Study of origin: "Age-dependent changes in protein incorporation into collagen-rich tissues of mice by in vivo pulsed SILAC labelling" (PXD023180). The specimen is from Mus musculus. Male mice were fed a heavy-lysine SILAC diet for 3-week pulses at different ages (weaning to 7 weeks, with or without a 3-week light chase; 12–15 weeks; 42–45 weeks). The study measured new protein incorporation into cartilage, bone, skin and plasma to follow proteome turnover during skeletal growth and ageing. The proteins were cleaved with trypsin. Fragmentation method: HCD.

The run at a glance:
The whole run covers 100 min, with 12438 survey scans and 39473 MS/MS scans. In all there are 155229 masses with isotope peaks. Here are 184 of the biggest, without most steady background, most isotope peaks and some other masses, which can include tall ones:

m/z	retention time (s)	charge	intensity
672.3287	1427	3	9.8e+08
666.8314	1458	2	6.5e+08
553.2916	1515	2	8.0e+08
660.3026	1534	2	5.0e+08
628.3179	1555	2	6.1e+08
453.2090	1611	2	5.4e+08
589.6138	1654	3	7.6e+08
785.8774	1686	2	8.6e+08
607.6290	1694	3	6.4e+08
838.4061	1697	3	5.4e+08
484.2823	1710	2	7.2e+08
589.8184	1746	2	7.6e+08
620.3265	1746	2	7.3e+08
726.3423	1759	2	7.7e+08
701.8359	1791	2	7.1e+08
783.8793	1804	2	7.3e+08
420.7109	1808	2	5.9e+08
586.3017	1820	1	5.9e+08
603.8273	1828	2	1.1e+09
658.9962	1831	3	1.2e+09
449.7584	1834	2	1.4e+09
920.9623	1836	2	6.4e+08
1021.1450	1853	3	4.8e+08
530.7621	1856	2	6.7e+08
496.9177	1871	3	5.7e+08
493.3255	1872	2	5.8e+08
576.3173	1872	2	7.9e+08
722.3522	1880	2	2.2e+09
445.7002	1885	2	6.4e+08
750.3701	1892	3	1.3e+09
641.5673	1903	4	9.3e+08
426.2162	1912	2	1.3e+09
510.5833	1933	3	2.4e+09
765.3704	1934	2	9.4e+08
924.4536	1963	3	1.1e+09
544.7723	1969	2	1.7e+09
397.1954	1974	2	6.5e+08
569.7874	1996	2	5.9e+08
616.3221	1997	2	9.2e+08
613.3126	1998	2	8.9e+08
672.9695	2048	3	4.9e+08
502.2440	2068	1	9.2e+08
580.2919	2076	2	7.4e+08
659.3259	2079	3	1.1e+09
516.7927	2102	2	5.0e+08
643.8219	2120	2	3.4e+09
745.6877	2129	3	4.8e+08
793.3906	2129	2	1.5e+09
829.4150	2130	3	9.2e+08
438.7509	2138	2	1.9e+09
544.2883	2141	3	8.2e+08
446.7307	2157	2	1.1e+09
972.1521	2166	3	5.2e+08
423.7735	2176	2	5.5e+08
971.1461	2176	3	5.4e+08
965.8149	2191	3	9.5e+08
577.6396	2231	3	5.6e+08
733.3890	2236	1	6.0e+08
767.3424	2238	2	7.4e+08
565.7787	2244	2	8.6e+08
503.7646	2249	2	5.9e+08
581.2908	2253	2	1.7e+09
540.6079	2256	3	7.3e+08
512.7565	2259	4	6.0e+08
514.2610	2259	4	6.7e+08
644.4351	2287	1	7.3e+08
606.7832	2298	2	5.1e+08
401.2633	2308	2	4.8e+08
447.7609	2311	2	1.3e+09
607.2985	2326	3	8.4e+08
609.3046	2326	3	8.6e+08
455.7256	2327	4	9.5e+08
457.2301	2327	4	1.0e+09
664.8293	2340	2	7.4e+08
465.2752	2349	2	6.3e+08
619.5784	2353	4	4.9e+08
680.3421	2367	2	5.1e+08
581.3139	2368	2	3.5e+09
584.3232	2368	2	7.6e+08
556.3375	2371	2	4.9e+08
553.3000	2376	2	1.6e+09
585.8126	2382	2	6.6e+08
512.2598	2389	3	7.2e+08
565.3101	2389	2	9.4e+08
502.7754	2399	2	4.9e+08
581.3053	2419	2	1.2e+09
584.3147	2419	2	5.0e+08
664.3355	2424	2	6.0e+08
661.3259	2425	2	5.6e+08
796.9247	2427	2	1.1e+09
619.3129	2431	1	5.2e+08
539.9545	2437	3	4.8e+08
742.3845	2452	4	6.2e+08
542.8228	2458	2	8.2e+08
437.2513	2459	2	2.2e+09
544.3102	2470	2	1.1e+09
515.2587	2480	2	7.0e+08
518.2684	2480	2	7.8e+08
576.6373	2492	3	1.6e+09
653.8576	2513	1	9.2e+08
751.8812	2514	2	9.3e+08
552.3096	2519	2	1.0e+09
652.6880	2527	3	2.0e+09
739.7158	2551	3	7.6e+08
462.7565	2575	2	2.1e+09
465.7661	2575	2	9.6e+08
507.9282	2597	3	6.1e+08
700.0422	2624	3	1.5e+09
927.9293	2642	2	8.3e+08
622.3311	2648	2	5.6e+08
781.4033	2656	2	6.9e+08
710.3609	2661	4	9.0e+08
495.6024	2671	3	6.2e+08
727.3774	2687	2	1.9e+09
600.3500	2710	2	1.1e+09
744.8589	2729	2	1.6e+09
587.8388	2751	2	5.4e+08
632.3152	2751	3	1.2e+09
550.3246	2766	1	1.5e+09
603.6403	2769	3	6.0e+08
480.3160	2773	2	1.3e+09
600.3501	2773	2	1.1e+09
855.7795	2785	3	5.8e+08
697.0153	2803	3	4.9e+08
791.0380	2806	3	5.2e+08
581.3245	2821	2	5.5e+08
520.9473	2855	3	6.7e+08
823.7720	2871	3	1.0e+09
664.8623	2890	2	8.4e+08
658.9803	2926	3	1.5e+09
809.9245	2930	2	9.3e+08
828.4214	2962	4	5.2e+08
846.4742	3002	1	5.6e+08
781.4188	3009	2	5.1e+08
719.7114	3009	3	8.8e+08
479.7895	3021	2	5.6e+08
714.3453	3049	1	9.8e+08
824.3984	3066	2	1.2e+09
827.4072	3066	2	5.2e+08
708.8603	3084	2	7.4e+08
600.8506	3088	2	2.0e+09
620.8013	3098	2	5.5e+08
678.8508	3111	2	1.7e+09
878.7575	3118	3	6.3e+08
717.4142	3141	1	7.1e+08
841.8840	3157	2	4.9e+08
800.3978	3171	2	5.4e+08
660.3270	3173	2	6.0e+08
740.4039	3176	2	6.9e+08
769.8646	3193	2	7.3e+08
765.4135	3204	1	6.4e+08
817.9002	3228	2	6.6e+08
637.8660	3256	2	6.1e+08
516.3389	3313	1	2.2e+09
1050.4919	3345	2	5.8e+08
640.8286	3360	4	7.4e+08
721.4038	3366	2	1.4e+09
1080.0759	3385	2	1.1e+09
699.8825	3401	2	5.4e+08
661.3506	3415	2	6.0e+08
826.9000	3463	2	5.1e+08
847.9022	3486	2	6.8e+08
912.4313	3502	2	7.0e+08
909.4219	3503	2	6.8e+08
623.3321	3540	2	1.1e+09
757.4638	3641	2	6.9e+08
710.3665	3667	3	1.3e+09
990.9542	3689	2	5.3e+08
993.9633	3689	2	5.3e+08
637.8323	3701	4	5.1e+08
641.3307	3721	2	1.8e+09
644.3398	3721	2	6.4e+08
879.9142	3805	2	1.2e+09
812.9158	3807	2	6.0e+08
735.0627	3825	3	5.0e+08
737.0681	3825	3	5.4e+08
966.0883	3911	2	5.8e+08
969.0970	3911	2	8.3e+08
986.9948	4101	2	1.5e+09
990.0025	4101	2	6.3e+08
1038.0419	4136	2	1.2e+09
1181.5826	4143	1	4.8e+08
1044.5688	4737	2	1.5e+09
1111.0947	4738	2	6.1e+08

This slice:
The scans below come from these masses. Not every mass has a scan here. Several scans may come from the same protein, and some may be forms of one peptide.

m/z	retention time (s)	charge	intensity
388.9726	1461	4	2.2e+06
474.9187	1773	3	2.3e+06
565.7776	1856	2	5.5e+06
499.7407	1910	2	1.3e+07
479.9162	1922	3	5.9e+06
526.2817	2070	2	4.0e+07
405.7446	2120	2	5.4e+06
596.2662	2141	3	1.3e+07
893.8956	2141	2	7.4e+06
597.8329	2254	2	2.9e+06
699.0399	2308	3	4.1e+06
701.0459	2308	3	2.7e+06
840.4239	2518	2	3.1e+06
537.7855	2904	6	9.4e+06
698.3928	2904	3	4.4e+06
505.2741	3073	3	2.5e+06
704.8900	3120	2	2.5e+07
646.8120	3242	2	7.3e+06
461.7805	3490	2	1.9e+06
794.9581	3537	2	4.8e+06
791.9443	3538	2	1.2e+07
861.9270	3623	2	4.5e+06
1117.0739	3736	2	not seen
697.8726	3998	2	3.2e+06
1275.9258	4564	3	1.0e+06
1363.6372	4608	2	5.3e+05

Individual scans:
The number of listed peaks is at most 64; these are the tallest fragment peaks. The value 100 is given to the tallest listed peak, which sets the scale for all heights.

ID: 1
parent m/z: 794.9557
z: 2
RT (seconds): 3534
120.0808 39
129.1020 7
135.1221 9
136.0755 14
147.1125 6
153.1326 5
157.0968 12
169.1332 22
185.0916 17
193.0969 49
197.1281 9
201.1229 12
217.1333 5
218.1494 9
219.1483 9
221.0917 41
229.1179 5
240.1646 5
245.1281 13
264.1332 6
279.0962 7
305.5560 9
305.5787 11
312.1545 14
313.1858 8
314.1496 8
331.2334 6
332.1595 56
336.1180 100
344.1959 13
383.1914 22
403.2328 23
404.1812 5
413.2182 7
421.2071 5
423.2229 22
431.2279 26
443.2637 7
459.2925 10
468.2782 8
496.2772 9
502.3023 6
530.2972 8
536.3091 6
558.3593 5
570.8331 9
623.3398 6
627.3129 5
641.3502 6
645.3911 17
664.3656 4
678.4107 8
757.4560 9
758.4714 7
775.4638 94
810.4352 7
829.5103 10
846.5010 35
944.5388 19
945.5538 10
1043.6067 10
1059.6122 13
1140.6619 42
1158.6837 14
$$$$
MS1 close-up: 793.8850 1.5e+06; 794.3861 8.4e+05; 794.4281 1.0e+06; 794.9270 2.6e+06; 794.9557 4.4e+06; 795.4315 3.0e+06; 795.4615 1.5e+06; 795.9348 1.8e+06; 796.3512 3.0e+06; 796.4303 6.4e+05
Fragment matches: 120.0808 F immonium, 135.1221 y1-H2O, 153.1326 y1, 157.0968 a2, 185.0916 b2, 201.1229 internal LS, 217.1333 internal PF-CO, 229.1179 internal LD, 240.1646 y2, 245.1281 internal PF, 313.1858 internal VVN, 314.1496 b3-H2O, 332.1595 b3, 344.1959 internal PFV, 403.2328 a4, 413.2182 b4-H2O, 423.2229 internal PPLD, 431.2279 b4, 443.2637 internal PFVV, 468.2782 y4, 502.3023 a5, 530.2972 b5, 536.3091 internal PPLDL, 570.8331 y11-H2O²⁺, 623.3398 internal PPLDLS, 627.3129 b6-NH3, 678.4107 y6, 757.4560 y7-H2O, 775.4638 y7, 846.5010 y8, 1059.6122 y10, 1140.6619 y11-H2O, 1158.6837 y11
Best hit: SPFVVNVAPPLDLSK[Label:13C(6)] - almost certain
From: Filamin-C (Flnc, Q8VHX6)

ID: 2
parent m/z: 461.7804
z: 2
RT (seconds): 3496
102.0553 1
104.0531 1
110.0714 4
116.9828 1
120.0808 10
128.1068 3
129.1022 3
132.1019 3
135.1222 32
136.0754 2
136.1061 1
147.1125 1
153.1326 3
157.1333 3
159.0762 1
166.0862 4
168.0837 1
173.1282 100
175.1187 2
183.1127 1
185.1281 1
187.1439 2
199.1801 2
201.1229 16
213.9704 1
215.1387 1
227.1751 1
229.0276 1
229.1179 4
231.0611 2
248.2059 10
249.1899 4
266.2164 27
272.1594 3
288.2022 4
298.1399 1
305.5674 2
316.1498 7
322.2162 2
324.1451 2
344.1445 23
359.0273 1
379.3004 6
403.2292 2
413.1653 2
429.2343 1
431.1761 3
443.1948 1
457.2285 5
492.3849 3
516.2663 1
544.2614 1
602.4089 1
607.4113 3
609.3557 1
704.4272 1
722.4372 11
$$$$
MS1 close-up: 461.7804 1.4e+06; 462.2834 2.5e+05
Fragment matches: 135.1222 y1-H2O, 136.1061 y1-NH3, 153.1326 y1, 173.1282 a2, 183.1127 b2-H2O, 199.1801 internal II-CO, 201.1229 b2, 227.1751 internal II, 229.1179 internal DI, 231.0611 internal DD, 248.2059 y2-H2O, 249.1899 y2-NH3, 266.2164 y2, 298.1399 b3-H2O, 316.1498 b3, 344.1445 internal DDI, 379.3004 y3, 413.1653 b4-H2O, 431.1761 b4, 457.2285 internal DDII, 492.3849 y4, 516.2663 a5, 544.2614 b5, 607.4113 y5, 704.4272 y6-H2O, 722.4372 y6
Best hit: VTDDIIIK[Label:13C(6)] - almost certain
From: Plastin-1 (Pls1, Q3V0K9)

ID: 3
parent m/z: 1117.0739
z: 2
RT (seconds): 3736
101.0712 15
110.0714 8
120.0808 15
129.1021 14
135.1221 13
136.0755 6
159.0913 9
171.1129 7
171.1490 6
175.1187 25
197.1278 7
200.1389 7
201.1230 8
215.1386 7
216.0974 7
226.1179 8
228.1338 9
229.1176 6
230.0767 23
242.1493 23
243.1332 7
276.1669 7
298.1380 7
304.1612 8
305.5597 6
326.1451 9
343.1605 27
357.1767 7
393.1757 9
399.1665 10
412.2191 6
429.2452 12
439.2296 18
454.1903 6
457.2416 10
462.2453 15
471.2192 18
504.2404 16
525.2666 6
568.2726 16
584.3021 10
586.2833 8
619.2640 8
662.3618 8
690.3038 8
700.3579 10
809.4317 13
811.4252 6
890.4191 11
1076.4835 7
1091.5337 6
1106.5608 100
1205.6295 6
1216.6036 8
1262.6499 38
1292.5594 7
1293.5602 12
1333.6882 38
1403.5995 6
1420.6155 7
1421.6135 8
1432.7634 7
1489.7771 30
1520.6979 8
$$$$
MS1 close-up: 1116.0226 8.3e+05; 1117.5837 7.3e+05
Fragment matches: 101.0712 a2, 120.0808 F immonium, 159.0913 W immonium, 171.1129 internal GL, 175.1187 y1, 197.1278 internal VP, 201.1230 internal SI, 215.1386 internal LE-CO, 216.0974 internal GGT, 228.1338 internal GVA, 243.1332 internal LE, 276.1669 y2, 298.1380 internal PAE, 326.1451 b5-H2O, 429.2452 a6, 439.2296 b6-H2O, 457.2416 b6, 462.2453 y3, 568.2726 b7-H2O, 586.2833 b7, 662.3618 y5, 809.4317 y6, 1106.5608 y9, 1205.6295 y10, 1262.6499 y11, 1333.6882 y12, 1432.7634 y13, 1489.7771 y14
Best hit: AGGTGLERGVAGVPAEFSIWTR at M+2 - highly likely
From: Filamin-C (Flnc, Q8VHX6)

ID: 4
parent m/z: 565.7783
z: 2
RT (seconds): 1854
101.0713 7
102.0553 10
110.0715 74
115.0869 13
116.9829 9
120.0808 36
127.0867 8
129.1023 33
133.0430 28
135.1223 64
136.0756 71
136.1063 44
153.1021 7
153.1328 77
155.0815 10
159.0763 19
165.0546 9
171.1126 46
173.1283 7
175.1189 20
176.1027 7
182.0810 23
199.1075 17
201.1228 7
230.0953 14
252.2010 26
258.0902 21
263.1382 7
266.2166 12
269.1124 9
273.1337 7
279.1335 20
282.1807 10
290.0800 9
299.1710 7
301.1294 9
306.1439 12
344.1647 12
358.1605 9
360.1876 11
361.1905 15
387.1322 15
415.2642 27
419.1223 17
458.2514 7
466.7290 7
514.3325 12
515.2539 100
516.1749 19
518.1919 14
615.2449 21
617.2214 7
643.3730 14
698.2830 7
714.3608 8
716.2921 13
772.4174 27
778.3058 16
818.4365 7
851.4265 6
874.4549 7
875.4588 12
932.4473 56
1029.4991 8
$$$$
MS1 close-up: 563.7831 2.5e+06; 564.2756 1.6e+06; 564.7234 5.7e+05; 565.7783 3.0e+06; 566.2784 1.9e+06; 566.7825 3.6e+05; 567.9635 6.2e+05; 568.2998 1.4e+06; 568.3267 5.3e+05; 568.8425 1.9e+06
Fragment matches: 102.0553 E immonium, 133.0430 C(cam) immonium, 135.1223 y1-H2O, 136.0756 Y immonium, 136.1063 y1-NH3, 153.1328 y1, 171.1126 a2, 199.1075 b2, 230.0953 internal PC[Carbamidomethyl]-CO, 252.2010 y2, 258.0902 internal PC[Carbamidomethyl], 263.1382 internal VY, 290.0800 internal C[Carbamidomethyl]E, 358.1605 internal EEV, 387.1322 internal PC[Carbamidomethyl]E, 415.2642 y3, 419.1223 internal C[Carbamidomethyl]EE, 466.7290 y7²⁺, 514.3325 y4, 515.2539 y8²⁺, 516.1749 internal PC[Carbamidomethyl]EE, 518.1919 internal C[Carbamidomethyl]EEV, 615.2449 internal PC[Carbamidomethyl]EEV, 617.2214 b5, 643.3730 y5, 698.2830 b6-H2O, 716.2921 b6, 772.4174 y6, 778.3058 internal PC[Carbamidomethyl]EEVY, 932.4473 y7, 1029.4991 y8
Best hit: TPC[Carbamidomethyl]EEVYVK[Label:13C(6)] - almost certain
From: Filamin-C (Flnc, Q8VHX6)

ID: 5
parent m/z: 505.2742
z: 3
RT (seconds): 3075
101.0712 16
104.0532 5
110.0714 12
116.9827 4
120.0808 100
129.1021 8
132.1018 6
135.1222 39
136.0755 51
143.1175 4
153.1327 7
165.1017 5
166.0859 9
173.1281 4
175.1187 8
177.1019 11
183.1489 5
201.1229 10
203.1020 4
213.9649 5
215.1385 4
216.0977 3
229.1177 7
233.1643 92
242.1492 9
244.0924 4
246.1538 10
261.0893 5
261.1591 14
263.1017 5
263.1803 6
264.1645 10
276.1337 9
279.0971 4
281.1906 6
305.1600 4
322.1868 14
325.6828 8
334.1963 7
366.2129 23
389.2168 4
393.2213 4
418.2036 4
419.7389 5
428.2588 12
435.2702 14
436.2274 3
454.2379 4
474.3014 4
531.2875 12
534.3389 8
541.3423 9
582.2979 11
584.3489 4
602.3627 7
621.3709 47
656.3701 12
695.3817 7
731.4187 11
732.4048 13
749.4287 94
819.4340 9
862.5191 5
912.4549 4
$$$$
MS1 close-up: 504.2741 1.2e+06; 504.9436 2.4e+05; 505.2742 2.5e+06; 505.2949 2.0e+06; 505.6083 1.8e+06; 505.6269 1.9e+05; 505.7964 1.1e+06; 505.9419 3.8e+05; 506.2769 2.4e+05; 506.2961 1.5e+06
Fragment matches: 101.0712 Q immonium, 120.0808 F immonium, 135.1222 y1-H2O, 136.0755 Y immonium, 153.1327 y1, 177.1019 a2, 263.1803 y2-H2O, 264.1645 y2-NH3, 281.1906 y2, 322.1868 b3-NH3, 389.2168 internal IFQ, 428.2588 y3, 436.2274 b4-H2O, 454.2379 b4, 541.3423 y4, 582.2979 b5, 656.3701 y5, 695.3817 b6, 819.4340 y6
Best hit: GFK[Label:13C(6)]DQIYDIFQK[Label:13C(6)] - almost certain
From: Eukaryotic initiation factor 4A-I (Eif4a1, P60843)

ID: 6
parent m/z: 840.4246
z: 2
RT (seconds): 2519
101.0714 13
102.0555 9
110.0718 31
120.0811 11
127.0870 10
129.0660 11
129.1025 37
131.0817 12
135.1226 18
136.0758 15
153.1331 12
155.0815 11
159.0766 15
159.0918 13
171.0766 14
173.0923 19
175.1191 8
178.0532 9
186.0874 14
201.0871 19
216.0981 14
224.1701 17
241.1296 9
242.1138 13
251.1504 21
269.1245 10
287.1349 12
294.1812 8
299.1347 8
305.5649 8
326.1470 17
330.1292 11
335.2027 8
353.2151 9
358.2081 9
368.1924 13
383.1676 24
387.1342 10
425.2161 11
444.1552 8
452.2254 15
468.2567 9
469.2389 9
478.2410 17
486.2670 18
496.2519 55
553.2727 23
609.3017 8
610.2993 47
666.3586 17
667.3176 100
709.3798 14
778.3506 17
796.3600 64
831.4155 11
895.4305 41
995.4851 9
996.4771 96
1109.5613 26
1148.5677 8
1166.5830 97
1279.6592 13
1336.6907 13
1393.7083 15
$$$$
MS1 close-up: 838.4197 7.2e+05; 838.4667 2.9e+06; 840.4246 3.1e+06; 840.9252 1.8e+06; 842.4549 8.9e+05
Fragment matches: 101.0714 a2, 102.0555 E immonium, 127.0870 internal GP-CO, 129.0660 b2, 131.0817 internal GT-CO, 135.1226 y1-H2O, 153.1331 y1, 155.0815 internal GP, 159.0766 internal GT, 173.0923 internal EA-CO, 186.0874 b3, 201.0871 internal EA, 216.0981 internal GTG, 224.1701 y2, 269.1245 b4-H2O, 287.1349 b4, 326.1470 b5-H2O, 335.2027 y3-H2O, 353.2151 y3, 383.1676 b6-H2O, 387.1342 internal PC[Carbamidomethyl]E, 444.1552 internal EGPC[Carbamidomethyl], 496.2519 b7-H2O, 553.2727 b8-H2O, 610.2993 y5, 666.3586 b9-H2O, 667.3176 y6, 778.3506 y7-H2O, 796.3600 y7, 831.4155 p-H2O²⁺, 895.4305 y8, 996.4771 y9, 1109.5613 y10, 1148.5677 y11-H2O, 1166.5830 y11, 1279.6592 y12, 1336.6907 y13, 1393.7083 y14
Best hit: GAGTGGLGLTVEGPC[Carbamidomethyl]EAK[Label:13C(6)] - almost certain
From: Filamin-C (Flnc, Q8VHX6) (or a close relative)

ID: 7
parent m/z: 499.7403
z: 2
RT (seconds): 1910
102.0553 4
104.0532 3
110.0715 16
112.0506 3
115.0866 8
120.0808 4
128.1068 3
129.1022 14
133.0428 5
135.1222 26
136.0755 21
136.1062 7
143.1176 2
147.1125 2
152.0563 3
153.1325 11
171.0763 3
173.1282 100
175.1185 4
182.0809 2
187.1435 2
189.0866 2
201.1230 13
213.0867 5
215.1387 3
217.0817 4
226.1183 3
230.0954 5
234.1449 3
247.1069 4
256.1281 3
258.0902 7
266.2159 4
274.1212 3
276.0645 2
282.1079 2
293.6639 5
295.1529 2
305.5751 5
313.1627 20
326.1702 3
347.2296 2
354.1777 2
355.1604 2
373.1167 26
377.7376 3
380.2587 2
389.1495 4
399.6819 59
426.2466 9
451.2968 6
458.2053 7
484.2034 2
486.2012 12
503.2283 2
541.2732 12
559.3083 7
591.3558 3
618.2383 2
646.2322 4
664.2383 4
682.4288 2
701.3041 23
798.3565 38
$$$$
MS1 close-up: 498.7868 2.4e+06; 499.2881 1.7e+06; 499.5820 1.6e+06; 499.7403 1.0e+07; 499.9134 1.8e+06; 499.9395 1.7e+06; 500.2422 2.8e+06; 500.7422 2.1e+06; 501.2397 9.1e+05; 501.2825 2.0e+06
Fragment matches: 133.0428 C(cam) immonium, 135.1222 y1-H2O, 136.1062 y1-NH3, 153.1325 y1, 173.1282 a2, 201.1230 b2, 230.0954 internal PC[Carbamidomethyl]-CO, 258.0902 internal PC[Carbamidomethyl], 274.1212 internal IC[Carbamidomethyl], 276.0645 internal C[Carbamidomethyl]D, 295.1529 y2-H2O, 313.1627 y2, 373.1167 internal PC[Carbamidomethyl]D, 389.1495 internal C[Carbamidomethyl]DI, 399.6819 y6²⁺, 426.2466 y3, 458.2053 b4, 486.2012 internal LPC[Carbamidomethyl]D, 541.2732 y4, 646.2322 internal PC[Carbamidomethyl]DIC[Carbamidomethyl], 701.3041 y5, 798.3565 y6
Best hit: SLPC[Carbamidomethyl]DIC[Carbamidomethyl]K[Label:13C(6)] - almost certain
From: Prosaposin (Psap, Q61207)

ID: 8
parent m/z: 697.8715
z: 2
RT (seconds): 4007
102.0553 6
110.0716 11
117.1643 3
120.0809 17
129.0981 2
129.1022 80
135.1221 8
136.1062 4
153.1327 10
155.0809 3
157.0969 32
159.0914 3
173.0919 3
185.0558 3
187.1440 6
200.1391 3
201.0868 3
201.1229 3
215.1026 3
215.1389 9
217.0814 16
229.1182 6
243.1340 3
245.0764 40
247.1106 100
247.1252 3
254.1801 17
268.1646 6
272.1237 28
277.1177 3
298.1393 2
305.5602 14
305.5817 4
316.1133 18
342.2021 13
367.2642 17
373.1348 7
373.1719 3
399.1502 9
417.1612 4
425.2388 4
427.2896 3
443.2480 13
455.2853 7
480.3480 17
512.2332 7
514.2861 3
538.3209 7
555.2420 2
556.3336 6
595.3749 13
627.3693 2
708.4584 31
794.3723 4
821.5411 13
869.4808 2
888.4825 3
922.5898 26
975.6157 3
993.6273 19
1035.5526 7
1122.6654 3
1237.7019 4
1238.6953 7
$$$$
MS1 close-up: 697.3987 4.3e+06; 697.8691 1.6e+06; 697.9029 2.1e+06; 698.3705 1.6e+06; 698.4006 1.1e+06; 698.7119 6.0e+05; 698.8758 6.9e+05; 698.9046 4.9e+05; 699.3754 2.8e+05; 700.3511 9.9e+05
Fragment matches: none
Best hit: unidentified

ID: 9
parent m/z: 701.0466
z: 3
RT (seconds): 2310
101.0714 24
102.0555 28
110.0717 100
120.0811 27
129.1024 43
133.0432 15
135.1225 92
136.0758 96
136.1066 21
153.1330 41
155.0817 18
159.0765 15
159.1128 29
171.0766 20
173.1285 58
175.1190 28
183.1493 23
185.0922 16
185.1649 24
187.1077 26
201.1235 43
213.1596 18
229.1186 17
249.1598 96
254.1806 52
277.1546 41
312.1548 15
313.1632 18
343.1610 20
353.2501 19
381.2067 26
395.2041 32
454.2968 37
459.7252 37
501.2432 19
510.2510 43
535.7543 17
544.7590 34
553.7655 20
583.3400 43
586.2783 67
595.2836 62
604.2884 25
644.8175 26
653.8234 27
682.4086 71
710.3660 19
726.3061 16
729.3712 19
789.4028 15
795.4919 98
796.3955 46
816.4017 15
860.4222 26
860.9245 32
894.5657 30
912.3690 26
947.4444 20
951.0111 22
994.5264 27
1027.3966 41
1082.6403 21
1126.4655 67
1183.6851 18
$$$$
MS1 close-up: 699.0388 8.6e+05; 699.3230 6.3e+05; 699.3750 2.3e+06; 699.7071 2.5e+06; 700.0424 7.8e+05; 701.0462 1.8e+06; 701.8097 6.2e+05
Fragment matches: 102.0555 E immonium, 110.0717 H immonium, 135.1225 y1-H2O, 136.1066 y1-NH3, 153.1330 y1, 173.1285 a2, 185.1649 internal VL-CO, 201.1235 b2, 213.1596 internal VL, 229.1186 internal VE, 254.1806 y2, 353.2501 y3, 395.2041 b8²⁺, 454.2968 y4, 459.7252 b9²⁺, 501.2432 b10-H2O²⁺, 510.2510 b10²⁺, 544.7590 b11-H2O²⁺, 553.7655 b11²⁺, 583.3400 y5, 595.2836 b12-H2O²⁺, 604.2884 b12²⁺, 644.8175 b13-H2O²⁺, 653.8234 b13²⁺, 682.4086 y6, 710.3660 b14²⁺, 789.4028 b8, 795.4919 y7, 894.5657 y8, 951.0111 y18²⁺, 994.5264 y19²⁺, 1082.6403 y10, 1183.6851 y11
Best hit: LSGGHSLHETSTVLVETVTK[Label:13C(6)] - almost certain
From: Filamin-C (Flnc, Q8VHX6)

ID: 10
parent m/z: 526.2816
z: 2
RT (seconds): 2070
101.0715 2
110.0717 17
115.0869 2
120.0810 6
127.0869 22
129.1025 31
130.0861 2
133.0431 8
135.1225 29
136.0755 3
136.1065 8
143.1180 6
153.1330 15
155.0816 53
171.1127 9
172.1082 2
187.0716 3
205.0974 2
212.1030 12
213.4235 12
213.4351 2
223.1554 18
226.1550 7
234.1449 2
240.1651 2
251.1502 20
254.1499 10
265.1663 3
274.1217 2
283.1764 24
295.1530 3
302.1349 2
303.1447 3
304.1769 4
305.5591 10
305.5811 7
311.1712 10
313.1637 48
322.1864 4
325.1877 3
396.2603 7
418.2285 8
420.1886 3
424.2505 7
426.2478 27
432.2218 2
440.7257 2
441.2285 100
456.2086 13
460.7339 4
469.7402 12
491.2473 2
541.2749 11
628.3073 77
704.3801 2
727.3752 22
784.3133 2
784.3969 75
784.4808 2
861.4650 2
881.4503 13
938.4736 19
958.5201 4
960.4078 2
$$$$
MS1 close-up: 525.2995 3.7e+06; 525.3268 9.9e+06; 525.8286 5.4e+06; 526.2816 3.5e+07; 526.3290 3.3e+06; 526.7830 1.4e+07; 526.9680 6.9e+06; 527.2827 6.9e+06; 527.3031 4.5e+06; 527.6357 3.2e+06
Fragment matches: 127.0869 internal GP-CO, 133.0431 C(cam) immonium, 135.1225 y1-H2O, 136.1065 y1-NH3, 143.1180 a2, 153.1330 y1, 155.0816 internal GP, 171.1127 b2, 212.1030 internal GPG, 254.1499 internal PGV, 274.1217 internal IC[Carbamidomethyl], 295.1530 y2-H2O, 302.1349 internal VSD, 311.1712 internal GPGV, 313.1637 y2, 325.1877 b4, 426.2478 y3, 432.2218 y8-H2O²⁺, 441.2285 y8²⁺, 456.2086 internal PGVSD, 460.7339 y9-H2O²⁺, 469.7402 y9²⁺, 541.2749 y4, 628.3073 y5, 727.3752 y6, 784.3969 y7, 881.4503 y8, 938.4736 y9
Best hit: LGPGVSDIC[Carbamidomethyl]K[Label:13C(6)] - almost certain
From: Prosaposin (Psap, Q61207)

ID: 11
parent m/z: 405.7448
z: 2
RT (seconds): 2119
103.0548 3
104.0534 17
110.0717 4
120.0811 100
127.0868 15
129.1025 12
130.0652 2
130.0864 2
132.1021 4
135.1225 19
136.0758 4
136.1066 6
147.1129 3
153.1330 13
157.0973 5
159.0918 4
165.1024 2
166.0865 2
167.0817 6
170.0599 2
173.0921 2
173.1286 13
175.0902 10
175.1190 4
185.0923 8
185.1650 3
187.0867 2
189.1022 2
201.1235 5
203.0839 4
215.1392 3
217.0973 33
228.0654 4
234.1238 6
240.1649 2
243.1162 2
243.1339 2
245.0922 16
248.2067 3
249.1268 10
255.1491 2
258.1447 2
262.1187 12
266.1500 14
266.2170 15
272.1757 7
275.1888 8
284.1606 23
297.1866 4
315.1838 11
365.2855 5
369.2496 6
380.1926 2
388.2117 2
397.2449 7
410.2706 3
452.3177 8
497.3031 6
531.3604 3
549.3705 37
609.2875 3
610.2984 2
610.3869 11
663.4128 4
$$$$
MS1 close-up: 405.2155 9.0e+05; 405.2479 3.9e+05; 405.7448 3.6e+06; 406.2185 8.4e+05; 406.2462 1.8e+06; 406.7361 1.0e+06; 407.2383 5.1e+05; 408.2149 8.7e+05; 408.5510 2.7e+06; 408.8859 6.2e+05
Fragment matches: 120.0811 F immonium, 135.1225 y1-H2O, 136.1066 y1-NH3, 153.1330 y1, 157.0973 internal PS-CO, 167.0817 internal PS-H2O, 185.0923 internal PS, 234.1238 a2, 245.0922 b2-NH3, 248.2067 y2-H2O, 262.1187 b2, 266.1500 internal PSV-H2O, 266.2170 y2, 275.1888 y5²⁺, 284.1606 internal PSV, 365.2855 y3, 397.2449 internal PSVL, 452.3177 y4, 531.3604 y5-H2O, 549.3705 y5, 663.4128 y6
Best hit: FNPSVLK[Label:13C(6)] - almost certain
From: Isoform 2 of LIM domain-binding protein 3 (Ldb3, Q9JKS4-2) (or a close relative)

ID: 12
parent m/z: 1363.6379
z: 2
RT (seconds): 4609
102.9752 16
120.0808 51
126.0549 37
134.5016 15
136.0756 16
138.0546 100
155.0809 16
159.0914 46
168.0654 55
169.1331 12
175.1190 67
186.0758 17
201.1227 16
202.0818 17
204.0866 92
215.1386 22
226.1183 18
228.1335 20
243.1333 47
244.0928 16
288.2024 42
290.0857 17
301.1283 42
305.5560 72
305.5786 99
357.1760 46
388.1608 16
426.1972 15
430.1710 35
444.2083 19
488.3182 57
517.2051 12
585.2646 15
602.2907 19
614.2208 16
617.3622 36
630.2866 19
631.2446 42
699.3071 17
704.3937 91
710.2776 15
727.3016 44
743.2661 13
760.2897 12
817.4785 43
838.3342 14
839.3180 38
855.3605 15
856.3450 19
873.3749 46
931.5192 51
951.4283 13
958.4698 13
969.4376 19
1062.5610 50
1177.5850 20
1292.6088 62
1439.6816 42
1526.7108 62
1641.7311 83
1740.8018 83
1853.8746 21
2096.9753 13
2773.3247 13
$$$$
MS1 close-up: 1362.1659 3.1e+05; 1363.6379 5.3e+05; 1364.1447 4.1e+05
Fragment matches: 120.0808 F immonium, 159.0914 W immonium, 175.1190 y1, 201.1227 internal LS, 202.0818 internal SN, 215.1386 a2, 228.1335 internal NL, 243.1333 b2, 244.0928 internal NE, 288.2024 y2, 301.1283 internal NW, 357.1760 internal NEI, 388.1608 internal SNW, 426.1972 b4-H2O, 430.1710 internal WNE, 444.2083 b4, 488.3182 y4, 517.2051 internal ESNW, 602.2907 a5, 617.3622 y5, 630.2866 b5, 704.3937 y6, 727.3016 b6-NH3, 817.4785 y7, 855.3605 b7-H2O, 856.3450 b7-NH3, 873.3749 b7, 931.5192 y8, 969.4376 b8-NH3, 1062.5610 y9, 1177.5850 y10, 1292.6088 y11, 1439.6816 y12, 1526.7108 y13, 1641.7311 y14, 1740.8018 y15, 1853.8746 y16, 2096.9753 y18
Best hit: IESNWNEIVDSFDDMNLSESLLR - almost certain
From: Eukaryotic initiation factor 4A-I (Eif4a1, P60843)

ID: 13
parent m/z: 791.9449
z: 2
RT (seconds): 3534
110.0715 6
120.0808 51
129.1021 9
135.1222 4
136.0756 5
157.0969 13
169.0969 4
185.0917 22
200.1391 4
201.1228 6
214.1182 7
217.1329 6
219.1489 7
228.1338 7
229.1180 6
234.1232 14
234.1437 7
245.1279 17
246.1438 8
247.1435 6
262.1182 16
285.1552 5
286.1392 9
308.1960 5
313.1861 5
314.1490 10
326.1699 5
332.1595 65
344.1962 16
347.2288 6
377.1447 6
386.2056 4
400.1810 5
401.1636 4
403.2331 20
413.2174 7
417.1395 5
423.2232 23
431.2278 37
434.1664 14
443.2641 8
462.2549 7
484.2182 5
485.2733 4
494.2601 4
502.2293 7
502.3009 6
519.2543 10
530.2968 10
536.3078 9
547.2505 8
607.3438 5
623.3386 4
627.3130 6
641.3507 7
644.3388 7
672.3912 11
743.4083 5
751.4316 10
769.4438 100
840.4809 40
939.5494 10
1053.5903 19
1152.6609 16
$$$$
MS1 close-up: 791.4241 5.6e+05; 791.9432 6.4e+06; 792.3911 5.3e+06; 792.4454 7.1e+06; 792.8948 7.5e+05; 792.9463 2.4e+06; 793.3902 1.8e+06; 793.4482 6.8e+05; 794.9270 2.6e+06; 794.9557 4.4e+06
Against scan 1, this peptide measures about 6.02 Da lighter. Shared peaks include that scan's b2, b3, b4 and b5. Moved by the same mass: that scan's y2 to 234.1437, y4 to 462.2549, y6 to 672.3912, y7 to 769.4438, y8 to 840.4809.
Fragment matches: 120.0808 F immonium, 129.1021 y1-H2O, 157.0969 a2, 169.0969 internal AP, 185.0917 b2, 201.1228 internal LS, 214.1182 internal VN, 217.1329 internal PF-CO, 219.1489 internal FV-CO, 229.1180 internal LD, 234.1437 y2, 245.1279 internal PF, 247.1435 internal FV, 285.1552 internal NVA, 308.1960 internal PPL, 313.1861 internal VVN, 314.1490 b3-H2O, 326.1699 internal PLD, 332.1595 b3, 344.1962 internal PFV, 347.2288 y3, 403.2331 a4, 413.2174 b4-H2O, 423.2232 internal PPLD, 431.2278 b4, 443.2641 internal PFVV, 462.2549 y4, 502.3009 a5, 530.2968 b5, 536.3078 internal PPLDL, 623.3386 internal PPLDLS, 627.3130 b6-NH3, 644.3388 b6, 672.3912 y6, 743.4083 b7, 751.4316 y7-H2O, 769.4438 y7, 840.4809 y8, 939.5494 y9, 1053.5903 y10, 1152.6609 y11
Best hit: SPFVVNVAPPLDLSK - almost certain
From: Filamin-C (Flnc, Q8VHX6)

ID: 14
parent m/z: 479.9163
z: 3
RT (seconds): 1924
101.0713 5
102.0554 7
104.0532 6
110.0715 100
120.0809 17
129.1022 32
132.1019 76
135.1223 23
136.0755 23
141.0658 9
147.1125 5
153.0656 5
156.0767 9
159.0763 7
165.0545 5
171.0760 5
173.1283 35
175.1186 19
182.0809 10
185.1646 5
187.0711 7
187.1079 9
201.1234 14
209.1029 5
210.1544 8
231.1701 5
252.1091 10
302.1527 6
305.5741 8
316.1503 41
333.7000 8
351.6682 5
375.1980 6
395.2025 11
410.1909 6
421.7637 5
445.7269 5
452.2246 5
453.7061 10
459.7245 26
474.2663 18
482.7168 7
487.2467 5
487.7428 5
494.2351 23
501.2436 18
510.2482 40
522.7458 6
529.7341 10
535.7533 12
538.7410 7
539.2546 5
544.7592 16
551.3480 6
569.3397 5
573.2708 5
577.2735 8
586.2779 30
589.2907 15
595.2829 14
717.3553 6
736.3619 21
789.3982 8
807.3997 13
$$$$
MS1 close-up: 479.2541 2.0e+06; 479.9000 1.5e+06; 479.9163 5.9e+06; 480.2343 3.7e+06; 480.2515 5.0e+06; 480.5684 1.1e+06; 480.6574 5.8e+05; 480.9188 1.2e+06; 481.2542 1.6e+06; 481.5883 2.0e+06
Relative to scan 9, the neutral mass is about 663.39 Da lighter. The peaks in common include scan 9's b2, b8, b8²⁺, b9²⁺ and b10²⁺. Moved by the same mass: scan 9's y7 to 132.1019 (y1 here), y8 to 231.1701 (y2 here).
Fragment matches: 102.0554 E immonium, 110.0715 H immonium, 132.1019 y1, 173.1283 a2, 201.1234 b2, 231.1701 y2, 252.1091 internal GGH, 395.2025 b8²⁺, 452.2246 b5, 459.7245 b9²⁺, 501.2436 b10-H2O²⁺, 510.2482 b10²⁺, 539.2546 b6, 544.7592 b11-H2O²⁺, 595.2829 b12-H2O²⁺, 789.3982 b8
Best hit: LSGGHSLHETSTVL - almost certain
From: Filamin-C (Flnc, Q8VHX6)

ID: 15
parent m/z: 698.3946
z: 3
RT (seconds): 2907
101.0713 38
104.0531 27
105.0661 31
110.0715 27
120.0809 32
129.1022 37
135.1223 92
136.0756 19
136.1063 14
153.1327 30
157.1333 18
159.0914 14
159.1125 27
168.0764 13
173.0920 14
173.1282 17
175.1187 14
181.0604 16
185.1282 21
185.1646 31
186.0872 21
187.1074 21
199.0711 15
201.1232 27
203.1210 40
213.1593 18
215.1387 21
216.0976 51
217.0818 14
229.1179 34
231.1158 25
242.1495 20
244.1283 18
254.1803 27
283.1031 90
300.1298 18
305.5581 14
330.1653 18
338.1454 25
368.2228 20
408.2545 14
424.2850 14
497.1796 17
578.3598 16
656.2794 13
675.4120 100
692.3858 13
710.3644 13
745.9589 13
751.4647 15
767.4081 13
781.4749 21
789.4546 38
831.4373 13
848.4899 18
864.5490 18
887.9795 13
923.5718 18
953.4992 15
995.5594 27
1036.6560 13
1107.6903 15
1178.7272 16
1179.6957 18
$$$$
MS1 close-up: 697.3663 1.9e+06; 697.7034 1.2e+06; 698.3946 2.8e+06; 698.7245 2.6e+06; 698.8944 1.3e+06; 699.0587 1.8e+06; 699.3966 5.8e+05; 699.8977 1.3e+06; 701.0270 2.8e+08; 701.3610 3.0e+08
Fragment matches: 101.0713 a1, 104.0531 M immonium, 135.1223 y1-H2O, 136.1063 y1-NH3, 153.1327 y1, 168.0764 b2-H2O, 186.0872 b2, 244.1283 internal TAA, 254.1803 y2, 283.1031 b3-NH3, 300.1298 b3, 368.2228 y3, 578.3598 y5, 656.2794 b7-H2O, 675.4120 y6, 692.3858 p-H2O³⁺, 745.9589 y14²⁺, 781.4749 y15²⁺, 789.4546 y7, 923.5718 y8, 1036.6560 y9, 1107.6903 y10, 1178.7272 y11
Best hit: QGNMTAALQAALK[Label:13C(6)]NPPINTK[Label:13C(6)] - almost certain
From: Actin-related protein 2/3 complex subunit 5 (Arpc5, Q9CPW4)

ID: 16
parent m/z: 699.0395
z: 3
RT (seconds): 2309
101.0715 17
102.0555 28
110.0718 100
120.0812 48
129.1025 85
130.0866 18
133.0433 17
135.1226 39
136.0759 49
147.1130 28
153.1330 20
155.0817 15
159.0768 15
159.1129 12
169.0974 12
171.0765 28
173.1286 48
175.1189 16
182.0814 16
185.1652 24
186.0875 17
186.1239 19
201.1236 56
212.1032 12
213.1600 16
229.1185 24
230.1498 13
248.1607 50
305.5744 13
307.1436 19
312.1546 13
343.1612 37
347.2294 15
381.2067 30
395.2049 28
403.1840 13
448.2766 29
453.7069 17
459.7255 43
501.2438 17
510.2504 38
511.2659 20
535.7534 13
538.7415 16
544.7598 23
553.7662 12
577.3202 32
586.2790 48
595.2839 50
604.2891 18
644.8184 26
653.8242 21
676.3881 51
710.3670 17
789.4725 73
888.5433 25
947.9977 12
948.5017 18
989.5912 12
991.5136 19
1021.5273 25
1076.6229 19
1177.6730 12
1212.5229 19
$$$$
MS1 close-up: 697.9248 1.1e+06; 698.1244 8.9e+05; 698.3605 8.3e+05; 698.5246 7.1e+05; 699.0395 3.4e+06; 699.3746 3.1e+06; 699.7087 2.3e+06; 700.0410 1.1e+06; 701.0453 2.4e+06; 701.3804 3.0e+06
Against scan 9, the neutral mass is about 6.02 Da lighter. The peaks in common include scan 9's b2, b8²⁺, b9²⁺, b10²⁺, b11²⁺, b12²⁺, b13²⁺ and b14²⁺. Moved by the same mass: scan 9's y1 to 147.1130, y2 to 248.1607, y3 to 347.2294, y4 to 448.2766, y5 to 577.3202.
Fragment matches: 102.0555 E immonium, 110.0718 H immonium, 129.1025 y1-H2O, 130.0866 y1-NH3, 147.1130 y1, 173.1286 a2, 185.1652 internal VL-CO, 201.1236 b2, 213.1600 internal VL, 229.1185 internal VE, 230.1498 a3, 248.1607 y2, 347.2294 y3, 395.2049 b8²⁺, 448.2766 y4, 459.7255 b9²⁺, 501.2438 b10-H2O²⁺, 510.2504 b10²⁺, 544.7598 b11-H2O²⁺, 553.7662 b11²⁺, 577.3202 y5, 595.2839 b12-H2O²⁺, 604.2891 b12²⁺, 644.8184 b13-H2O²⁺, 653.8242 b13²⁺, 676.3881 y6, 710.3670 b14²⁺, 789.4725 y7, 888.5433 y8, 947.9977 y18²⁺, 948.5017 y18²⁺ 13C, 989.5912 y9, 991.5136 y19²⁺, 1076.6229 y10, 1177.6730 y11
Best hit: LSGGHSLHETSTVLVETVTK - almost certain
From: Filamin-C (Flnc, Q8VHX6)

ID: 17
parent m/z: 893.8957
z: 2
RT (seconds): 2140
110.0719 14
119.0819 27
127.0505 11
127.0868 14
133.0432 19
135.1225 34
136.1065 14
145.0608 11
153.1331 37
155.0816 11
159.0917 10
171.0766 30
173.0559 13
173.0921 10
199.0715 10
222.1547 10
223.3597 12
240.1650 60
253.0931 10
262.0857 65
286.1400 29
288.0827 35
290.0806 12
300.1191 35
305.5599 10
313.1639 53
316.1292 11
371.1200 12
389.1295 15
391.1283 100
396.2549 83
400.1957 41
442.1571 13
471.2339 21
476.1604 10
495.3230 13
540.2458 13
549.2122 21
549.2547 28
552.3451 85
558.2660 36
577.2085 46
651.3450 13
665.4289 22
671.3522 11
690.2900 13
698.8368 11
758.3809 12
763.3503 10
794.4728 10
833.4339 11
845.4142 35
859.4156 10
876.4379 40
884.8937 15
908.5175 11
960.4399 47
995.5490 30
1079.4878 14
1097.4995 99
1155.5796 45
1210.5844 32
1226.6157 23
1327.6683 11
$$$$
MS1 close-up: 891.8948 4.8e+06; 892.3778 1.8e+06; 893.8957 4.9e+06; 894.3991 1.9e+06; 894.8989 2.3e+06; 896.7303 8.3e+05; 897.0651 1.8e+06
Fragment matches: 110.0719 H immonium, 133.0432 C(cam) immonium, 135.1225 y1-H2O, 136.1065 y1-NH3, 153.1331 y1, 159.0917 W immonium, 253.0931 internal HD, 262.0857 b2, 290.0806 internal C[Carbamidomethyl]E, 313.1639 y2, 316.1292 internal EW, 391.1283 b3, 400.1957 y3, 471.2339 y4, 476.1604 internal C[Carbamidomethyl]EW, 549.2122 a4, 549.2547 y10²⁺, 558.2660 y5, 577.2085 b4, 671.3522 y6, 690.2900 b5, 698.8368 y12²⁺, 758.3809 y7, 763.3503 y13²⁺, 845.4142 y8, 884.8937 p-H2O²⁺, 960.4399 y9, 1079.4878 y10-H2O, 1097.4995 y10, 1210.5844 y11
Best hit: TC[Carbamidomethyl]EWIHDSSLSASC[Carbamidomethyl]K[Label:13C(6)] - almost certain
From: Prosaposin (Psap, Q61207)

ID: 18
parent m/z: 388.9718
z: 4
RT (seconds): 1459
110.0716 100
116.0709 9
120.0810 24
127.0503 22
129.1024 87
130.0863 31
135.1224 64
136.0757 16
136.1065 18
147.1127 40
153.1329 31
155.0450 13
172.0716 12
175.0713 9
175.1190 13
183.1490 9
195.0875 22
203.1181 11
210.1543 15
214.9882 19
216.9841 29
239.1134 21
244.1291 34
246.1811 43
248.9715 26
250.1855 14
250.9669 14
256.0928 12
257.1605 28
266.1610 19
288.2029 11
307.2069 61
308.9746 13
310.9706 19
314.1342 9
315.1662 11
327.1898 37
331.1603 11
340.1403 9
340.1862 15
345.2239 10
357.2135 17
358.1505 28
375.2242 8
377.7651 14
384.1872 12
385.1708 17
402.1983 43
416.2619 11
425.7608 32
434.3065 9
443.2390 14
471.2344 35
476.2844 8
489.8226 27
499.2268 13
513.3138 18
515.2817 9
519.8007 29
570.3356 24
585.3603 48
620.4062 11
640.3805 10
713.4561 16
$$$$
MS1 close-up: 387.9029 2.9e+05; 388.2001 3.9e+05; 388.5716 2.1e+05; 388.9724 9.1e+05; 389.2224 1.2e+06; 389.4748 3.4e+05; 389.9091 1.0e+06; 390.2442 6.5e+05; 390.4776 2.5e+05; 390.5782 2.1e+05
Fragment matches: 110.0716 H immonium, 129.1024 y1-H2O, 130.0863 y1-NH3, 147.1127 y1, 244.1291 b2, 246.1811 y2, 314.1342 b3-NH3, 331.1603 b3, 340.1862 internal PIE, 357.2135 y3-H2O, 375.2242 y3, 384.1872 b4-H2O, 385.1708 b4-NH3, 402.1983 b4, 425.7608 y7²⁺, 476.2844 y8²⁺, 515.2817 b5, 519.8007 y9²⁺, 585.3603 y5, 713.4561 y6
Best hit: KDSALSTHKPIEVK - almost certain
From: Isoform 2 of LIM domain-binding protein 3 (Ldb3, Q9JKS4-2) (or a close relative)

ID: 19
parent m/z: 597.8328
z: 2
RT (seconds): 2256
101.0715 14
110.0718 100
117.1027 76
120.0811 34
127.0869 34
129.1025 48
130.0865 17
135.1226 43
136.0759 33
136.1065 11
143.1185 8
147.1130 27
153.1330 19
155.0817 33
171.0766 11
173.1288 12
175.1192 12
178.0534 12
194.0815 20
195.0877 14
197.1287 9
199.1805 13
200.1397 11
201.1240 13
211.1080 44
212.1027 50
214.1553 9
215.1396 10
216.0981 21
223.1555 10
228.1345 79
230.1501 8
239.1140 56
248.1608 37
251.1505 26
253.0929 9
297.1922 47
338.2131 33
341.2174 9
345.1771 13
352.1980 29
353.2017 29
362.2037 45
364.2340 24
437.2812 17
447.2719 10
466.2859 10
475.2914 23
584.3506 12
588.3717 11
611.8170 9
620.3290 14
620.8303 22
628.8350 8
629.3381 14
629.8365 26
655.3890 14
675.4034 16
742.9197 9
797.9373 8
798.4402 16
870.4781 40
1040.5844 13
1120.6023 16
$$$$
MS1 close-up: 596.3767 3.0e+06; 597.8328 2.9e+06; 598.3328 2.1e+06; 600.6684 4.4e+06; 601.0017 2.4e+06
Fragment matches: 101.0715 Q immonium, 120.0811 F immonium, 127.0869 a2, 135.1226 y1-H2O, 136.1065 y1-NH3, 153.1330 y1, 155.0817 b2, 212.1027 b3, 338.2131 y3, 437.2812 y4, 584.3506 y5, 655.3890 y6, 870.4781 y8, 1040.5844 y10, 1120.6023 y11-NH3
Best hit: GPGLSQAFVGQK[Label:13C(6)] - almost certain
From: Filamin-C (Flnc, Q8VHX6)

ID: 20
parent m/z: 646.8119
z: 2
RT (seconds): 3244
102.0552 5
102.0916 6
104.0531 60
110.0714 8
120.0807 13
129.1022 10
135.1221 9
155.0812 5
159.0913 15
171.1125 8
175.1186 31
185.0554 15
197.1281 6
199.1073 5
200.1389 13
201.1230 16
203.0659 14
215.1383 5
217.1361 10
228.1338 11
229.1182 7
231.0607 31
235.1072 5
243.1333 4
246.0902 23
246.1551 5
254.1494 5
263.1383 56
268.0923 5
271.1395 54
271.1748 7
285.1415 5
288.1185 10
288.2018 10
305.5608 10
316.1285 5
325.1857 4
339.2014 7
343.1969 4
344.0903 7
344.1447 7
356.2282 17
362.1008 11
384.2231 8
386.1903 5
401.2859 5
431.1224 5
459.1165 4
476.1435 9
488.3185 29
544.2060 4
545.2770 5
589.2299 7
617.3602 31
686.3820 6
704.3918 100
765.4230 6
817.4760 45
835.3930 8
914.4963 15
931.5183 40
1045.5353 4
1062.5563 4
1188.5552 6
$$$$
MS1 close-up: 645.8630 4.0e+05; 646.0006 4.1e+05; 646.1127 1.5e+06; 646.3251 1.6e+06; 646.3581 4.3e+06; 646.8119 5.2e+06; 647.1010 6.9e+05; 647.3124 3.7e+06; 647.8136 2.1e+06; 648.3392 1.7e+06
Against scan 12, the neutral mass is about 1433.65 Da lighter. Recurring here: scan 12's y1, y2, y4, y5, y6, y7, y8 and y9.
Fragment matches: 102.0552 E immonium, 104.0531 M immonium, 175.1186 y1, 200.1389 internal NL-CO, 201.1230 internal LS, 203.0659 a2, 228.1338 internal NL, 231.0607 b2, 246.0902 internal MN, 271.1748 y2-NH3, 288.2018 y2, 344.0903 b3-H2O, 362.1008 b3, 401.2859 y3, 459.1165 b4-NH3, 476.1435 b4, 488.3185 y4, 589.2299 b5, 617.3602 y5, 686.3820 y6-H2O, 704.3918 y6, 817.4760 y7, 914.4963 y8-NH3, 931.5183 y8, 1045.5353 y9-NH3, 1062.5563 y9
Best hit: DDMNLSESLLR - almost certain
From: Eukaryotic initiation factor 4A-I (Eif4a1, P60843)

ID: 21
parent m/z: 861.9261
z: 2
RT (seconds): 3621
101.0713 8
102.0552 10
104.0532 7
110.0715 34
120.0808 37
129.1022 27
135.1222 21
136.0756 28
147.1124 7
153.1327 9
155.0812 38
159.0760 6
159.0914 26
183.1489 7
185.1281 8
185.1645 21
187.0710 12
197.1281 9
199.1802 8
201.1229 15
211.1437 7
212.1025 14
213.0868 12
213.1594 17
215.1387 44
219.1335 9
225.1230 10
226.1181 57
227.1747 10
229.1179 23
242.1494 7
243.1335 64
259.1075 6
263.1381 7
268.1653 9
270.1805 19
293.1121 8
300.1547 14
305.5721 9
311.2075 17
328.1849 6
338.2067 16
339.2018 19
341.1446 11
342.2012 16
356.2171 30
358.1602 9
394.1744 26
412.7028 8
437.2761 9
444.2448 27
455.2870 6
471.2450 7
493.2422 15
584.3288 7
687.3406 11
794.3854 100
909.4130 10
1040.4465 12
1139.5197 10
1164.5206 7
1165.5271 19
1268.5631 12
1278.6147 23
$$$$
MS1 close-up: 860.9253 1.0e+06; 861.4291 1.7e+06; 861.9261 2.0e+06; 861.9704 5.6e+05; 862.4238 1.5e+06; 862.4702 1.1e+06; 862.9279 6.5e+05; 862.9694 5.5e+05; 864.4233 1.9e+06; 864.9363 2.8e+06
Fragment matches: 102.0552 a1, 104.0532 M immonium, 120.0808 F immonium, 129.1022 y1-H2O, 147.1124 y1, 215.1387 a2, 225.1230 b2-H2O, 243.1335 b2, 328.1849 internal VEV, 338.2067 b3-H2O, 342.2012 internal LVE, 356.2171 b3, 394.1744 y3, 437.2761 b4-H2O, 455.2870 b4, 493.2422 y4, 584.3288 b5, 794.3854 y7, 909.4130 y8, 1040.4465 y9, 1139.5197 y10, 1268.5631 y11
Best hit: EILVEVMDPGFVC[Carbamidomethyl]SK - almost certain
From: Prosaposin (Psap, Q61207)

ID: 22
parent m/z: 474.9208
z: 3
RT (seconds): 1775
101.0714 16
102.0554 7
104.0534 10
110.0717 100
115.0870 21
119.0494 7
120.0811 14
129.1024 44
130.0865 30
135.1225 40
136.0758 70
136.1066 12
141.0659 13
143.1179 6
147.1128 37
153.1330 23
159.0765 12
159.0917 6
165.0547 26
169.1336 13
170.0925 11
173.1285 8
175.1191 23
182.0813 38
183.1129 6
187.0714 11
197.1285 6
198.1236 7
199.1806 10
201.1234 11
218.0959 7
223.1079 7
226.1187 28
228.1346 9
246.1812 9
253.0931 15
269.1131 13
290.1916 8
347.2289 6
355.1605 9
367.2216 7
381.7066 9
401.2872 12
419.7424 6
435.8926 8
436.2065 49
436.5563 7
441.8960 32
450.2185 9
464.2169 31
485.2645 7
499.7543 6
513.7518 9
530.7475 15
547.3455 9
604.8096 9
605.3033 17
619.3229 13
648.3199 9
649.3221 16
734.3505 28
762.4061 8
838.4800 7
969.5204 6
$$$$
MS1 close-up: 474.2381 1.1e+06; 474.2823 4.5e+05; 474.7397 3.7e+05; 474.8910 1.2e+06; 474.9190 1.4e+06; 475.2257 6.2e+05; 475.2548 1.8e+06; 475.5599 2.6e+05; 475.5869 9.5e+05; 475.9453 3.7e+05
Fragment matches: 101.0714 Q immonium, 102.0554 E immonium, 104.0534 M immonium, 110.0717 H immonium, 129.1024 y1-H2O, 130.0865 y1-NH3, 147.1128 y1, 169.1336 a2, 197.1285 b2, 246.1812 y2, 347.2289 y3, 355.1605 internal PQE, 419.7424 y8²⁺, 441.8960 y12³⁺, 485.2645 y9²⁺, 547.3455 y5, 604.8096 y11-H2O²⁺, 605.3033 y11-NH3²⁺, 838.4800 y8, 969.5204 y9
Best hit: VPQEMGPHTVTVK - almost certain
From: Filamin-C (Flnc, Q8VHX6)

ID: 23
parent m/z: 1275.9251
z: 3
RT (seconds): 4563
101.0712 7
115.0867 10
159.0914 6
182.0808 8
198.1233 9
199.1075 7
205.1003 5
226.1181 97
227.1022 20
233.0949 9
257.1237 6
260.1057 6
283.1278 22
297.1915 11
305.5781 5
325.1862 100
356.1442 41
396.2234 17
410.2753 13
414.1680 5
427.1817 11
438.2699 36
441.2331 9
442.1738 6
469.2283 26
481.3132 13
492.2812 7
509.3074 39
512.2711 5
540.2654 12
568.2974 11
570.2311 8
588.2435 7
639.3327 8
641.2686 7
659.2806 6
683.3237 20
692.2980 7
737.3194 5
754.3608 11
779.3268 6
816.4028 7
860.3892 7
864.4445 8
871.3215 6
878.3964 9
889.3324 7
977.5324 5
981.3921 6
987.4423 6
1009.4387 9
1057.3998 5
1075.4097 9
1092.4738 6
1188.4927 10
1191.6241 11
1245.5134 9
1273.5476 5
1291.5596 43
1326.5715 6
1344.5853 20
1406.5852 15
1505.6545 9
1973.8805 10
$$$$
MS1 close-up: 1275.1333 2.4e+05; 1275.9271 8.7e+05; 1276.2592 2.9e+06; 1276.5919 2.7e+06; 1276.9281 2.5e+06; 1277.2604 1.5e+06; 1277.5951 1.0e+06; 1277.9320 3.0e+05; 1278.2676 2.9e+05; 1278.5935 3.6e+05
Fragment matches: 101.0712 Q immonium, 159.0914 W immonium, 182.0808 y1, 283.1278 y2, 325.1862 internal VPQ, 356.1442 internal PEE, 414.1680 y3, 427.1817 internal APEE, 438.2699 internal PQVI, 442.1738 b4-H2O, 469.2283 internal PEEI, 509.3074 internal PQVIA, 568.2974 internal PEEIV, 570.2311 b5-H2O, 588.2435 b5, 641.2686 b6-H2O, 659.2806 b6, 683.3237 internal PEEIVD, 692.2980 internal PNVDEH, 737.3194 y6, 871.3215 b8-H2O, 889.3324 b8, 981.3921 y8, 987.4423 y17²⁺, 1057.3998 b9-H2O, 1075.4097 b9, 1188.4927 b10, 1245.5134 b11, 1273.5476 y11-H2O, 1291.5596 y11, 1326.5715 b12-H2O, 1344.5853 b12, 1406.5852 y12, 1505.6545 y13, 1973.8805 y17
Best hit: EAMQQADDWLGVPQVIAPEEIVDPNVDEHSVMTY - highly likely
From: Filamin-C (Flnc, Q8VHX6)

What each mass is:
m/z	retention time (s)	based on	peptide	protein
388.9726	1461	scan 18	KDSALSTHKPIEVK	Ldb3 (or a close relative)
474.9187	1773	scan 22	VPQEMGPHTVTVK	Flnc
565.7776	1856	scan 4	TPC[Carbamidomethyl]EEVYVK[Label:13C(6)]	Flnc
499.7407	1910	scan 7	SLPC[Carbamidomethyl]DIC[Carbamidomethyl]K[Label:13C(6)]	Psap
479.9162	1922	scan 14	LSGGHSLHETSTVL	Flnc
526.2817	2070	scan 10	LGPGVSDIC[Carbamidomethyl]K[Label:13C(6)]	Psap
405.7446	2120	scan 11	FNPSVLK[Label:13C(6)]	Ldb3 (or a close relative)
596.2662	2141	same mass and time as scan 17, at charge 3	TC[Carbamidomethyl]EWIHDSSLSASC[Carbamidomethyl]K[Label:13C(6)]	Psap
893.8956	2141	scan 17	TC[Carbamidomethyl]EWIHDSSLSASC[Carbamidomethyl]K[Label:13C(6)]	Psap
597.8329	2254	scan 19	GPGLSQAFVGQK[Label:13C(6)]	Flnc
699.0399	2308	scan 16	LSGGHSLHETSTVLVETVTK	Flnc
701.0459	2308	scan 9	LSGGHSLHETSTVLVETVTK[Label:13C(6)]	Flnc
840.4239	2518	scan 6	GAGTGGLGLTVEGPC[Carbamidomethyl]EAK[Label:13C(6)]	Flnc (or a close relative)
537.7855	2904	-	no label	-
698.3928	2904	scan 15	QGNMTAALQAALK[Label:13C(6)]NPPINTK[Label:13C(6)]	Arpc5
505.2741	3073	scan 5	GFK[Label:13C(6)]DQIYDIFQK[Label:13C(6)]	Eif4a1
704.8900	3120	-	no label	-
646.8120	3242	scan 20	DDMNLSESLLR	Eif4a1
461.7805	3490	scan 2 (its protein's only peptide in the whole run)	VTDDIIIK[Label:13C(6)]	Pls1 (rests on one peptide)
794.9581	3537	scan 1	SPFVVNVAPPLDLSK[Label:13C(6)]	Flnc
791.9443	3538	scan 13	SPFVVNVAPPLDLSK	Flnc
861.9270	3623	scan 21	EILVEVMDPGFVC[Carbamidomethyl]SK	Psap
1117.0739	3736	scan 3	AGGTGLERGVAGVPAEFSIWTR at M+2	Flnc
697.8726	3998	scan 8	no label	-
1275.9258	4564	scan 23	EAMQQADDWLGVPQVIAPEEIVDPNVDEHSVMTY	Flnc
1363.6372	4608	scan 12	IESNWNEIVDSFDDMNLSESLLR	Eif4a1

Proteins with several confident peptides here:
- Scans 1, 3, 4, 6, 9, 13, 14, 16, 19, 22 and 23: 9 peptides of Filamin-C (Flnc, Q8VHX6). These scans cover residues 221-254, 955-969, 1090-1107, 2280-2292, 2320-2341, 2598-2617, 2643-2654 and 2678-2686 of its 2726 residues. 1 of the peptides could also come from a close relative.
- Scans 5, 12 and 20: 3 peptides of Eukaryotic initiation factor 4A-I (Eif4a1, P60843). These scans cover residues 23-45 and 191-202 of its 406 residues.
- Scans 7, 10, 17 and 21: 4 peptides of Prosaposin (Psap, Q61207). These scans cover residues 60-67, 93-107, 232-241 and 497-511 of its 557 residues.
- Scans 11 and 18: 2 peptides of Isoform 2 of LIM domain-binding protein 3 (Ldb3, Q9JKS4-2). These scans cover residues 122-141 of its 684 residues. Each could also come from a close relative.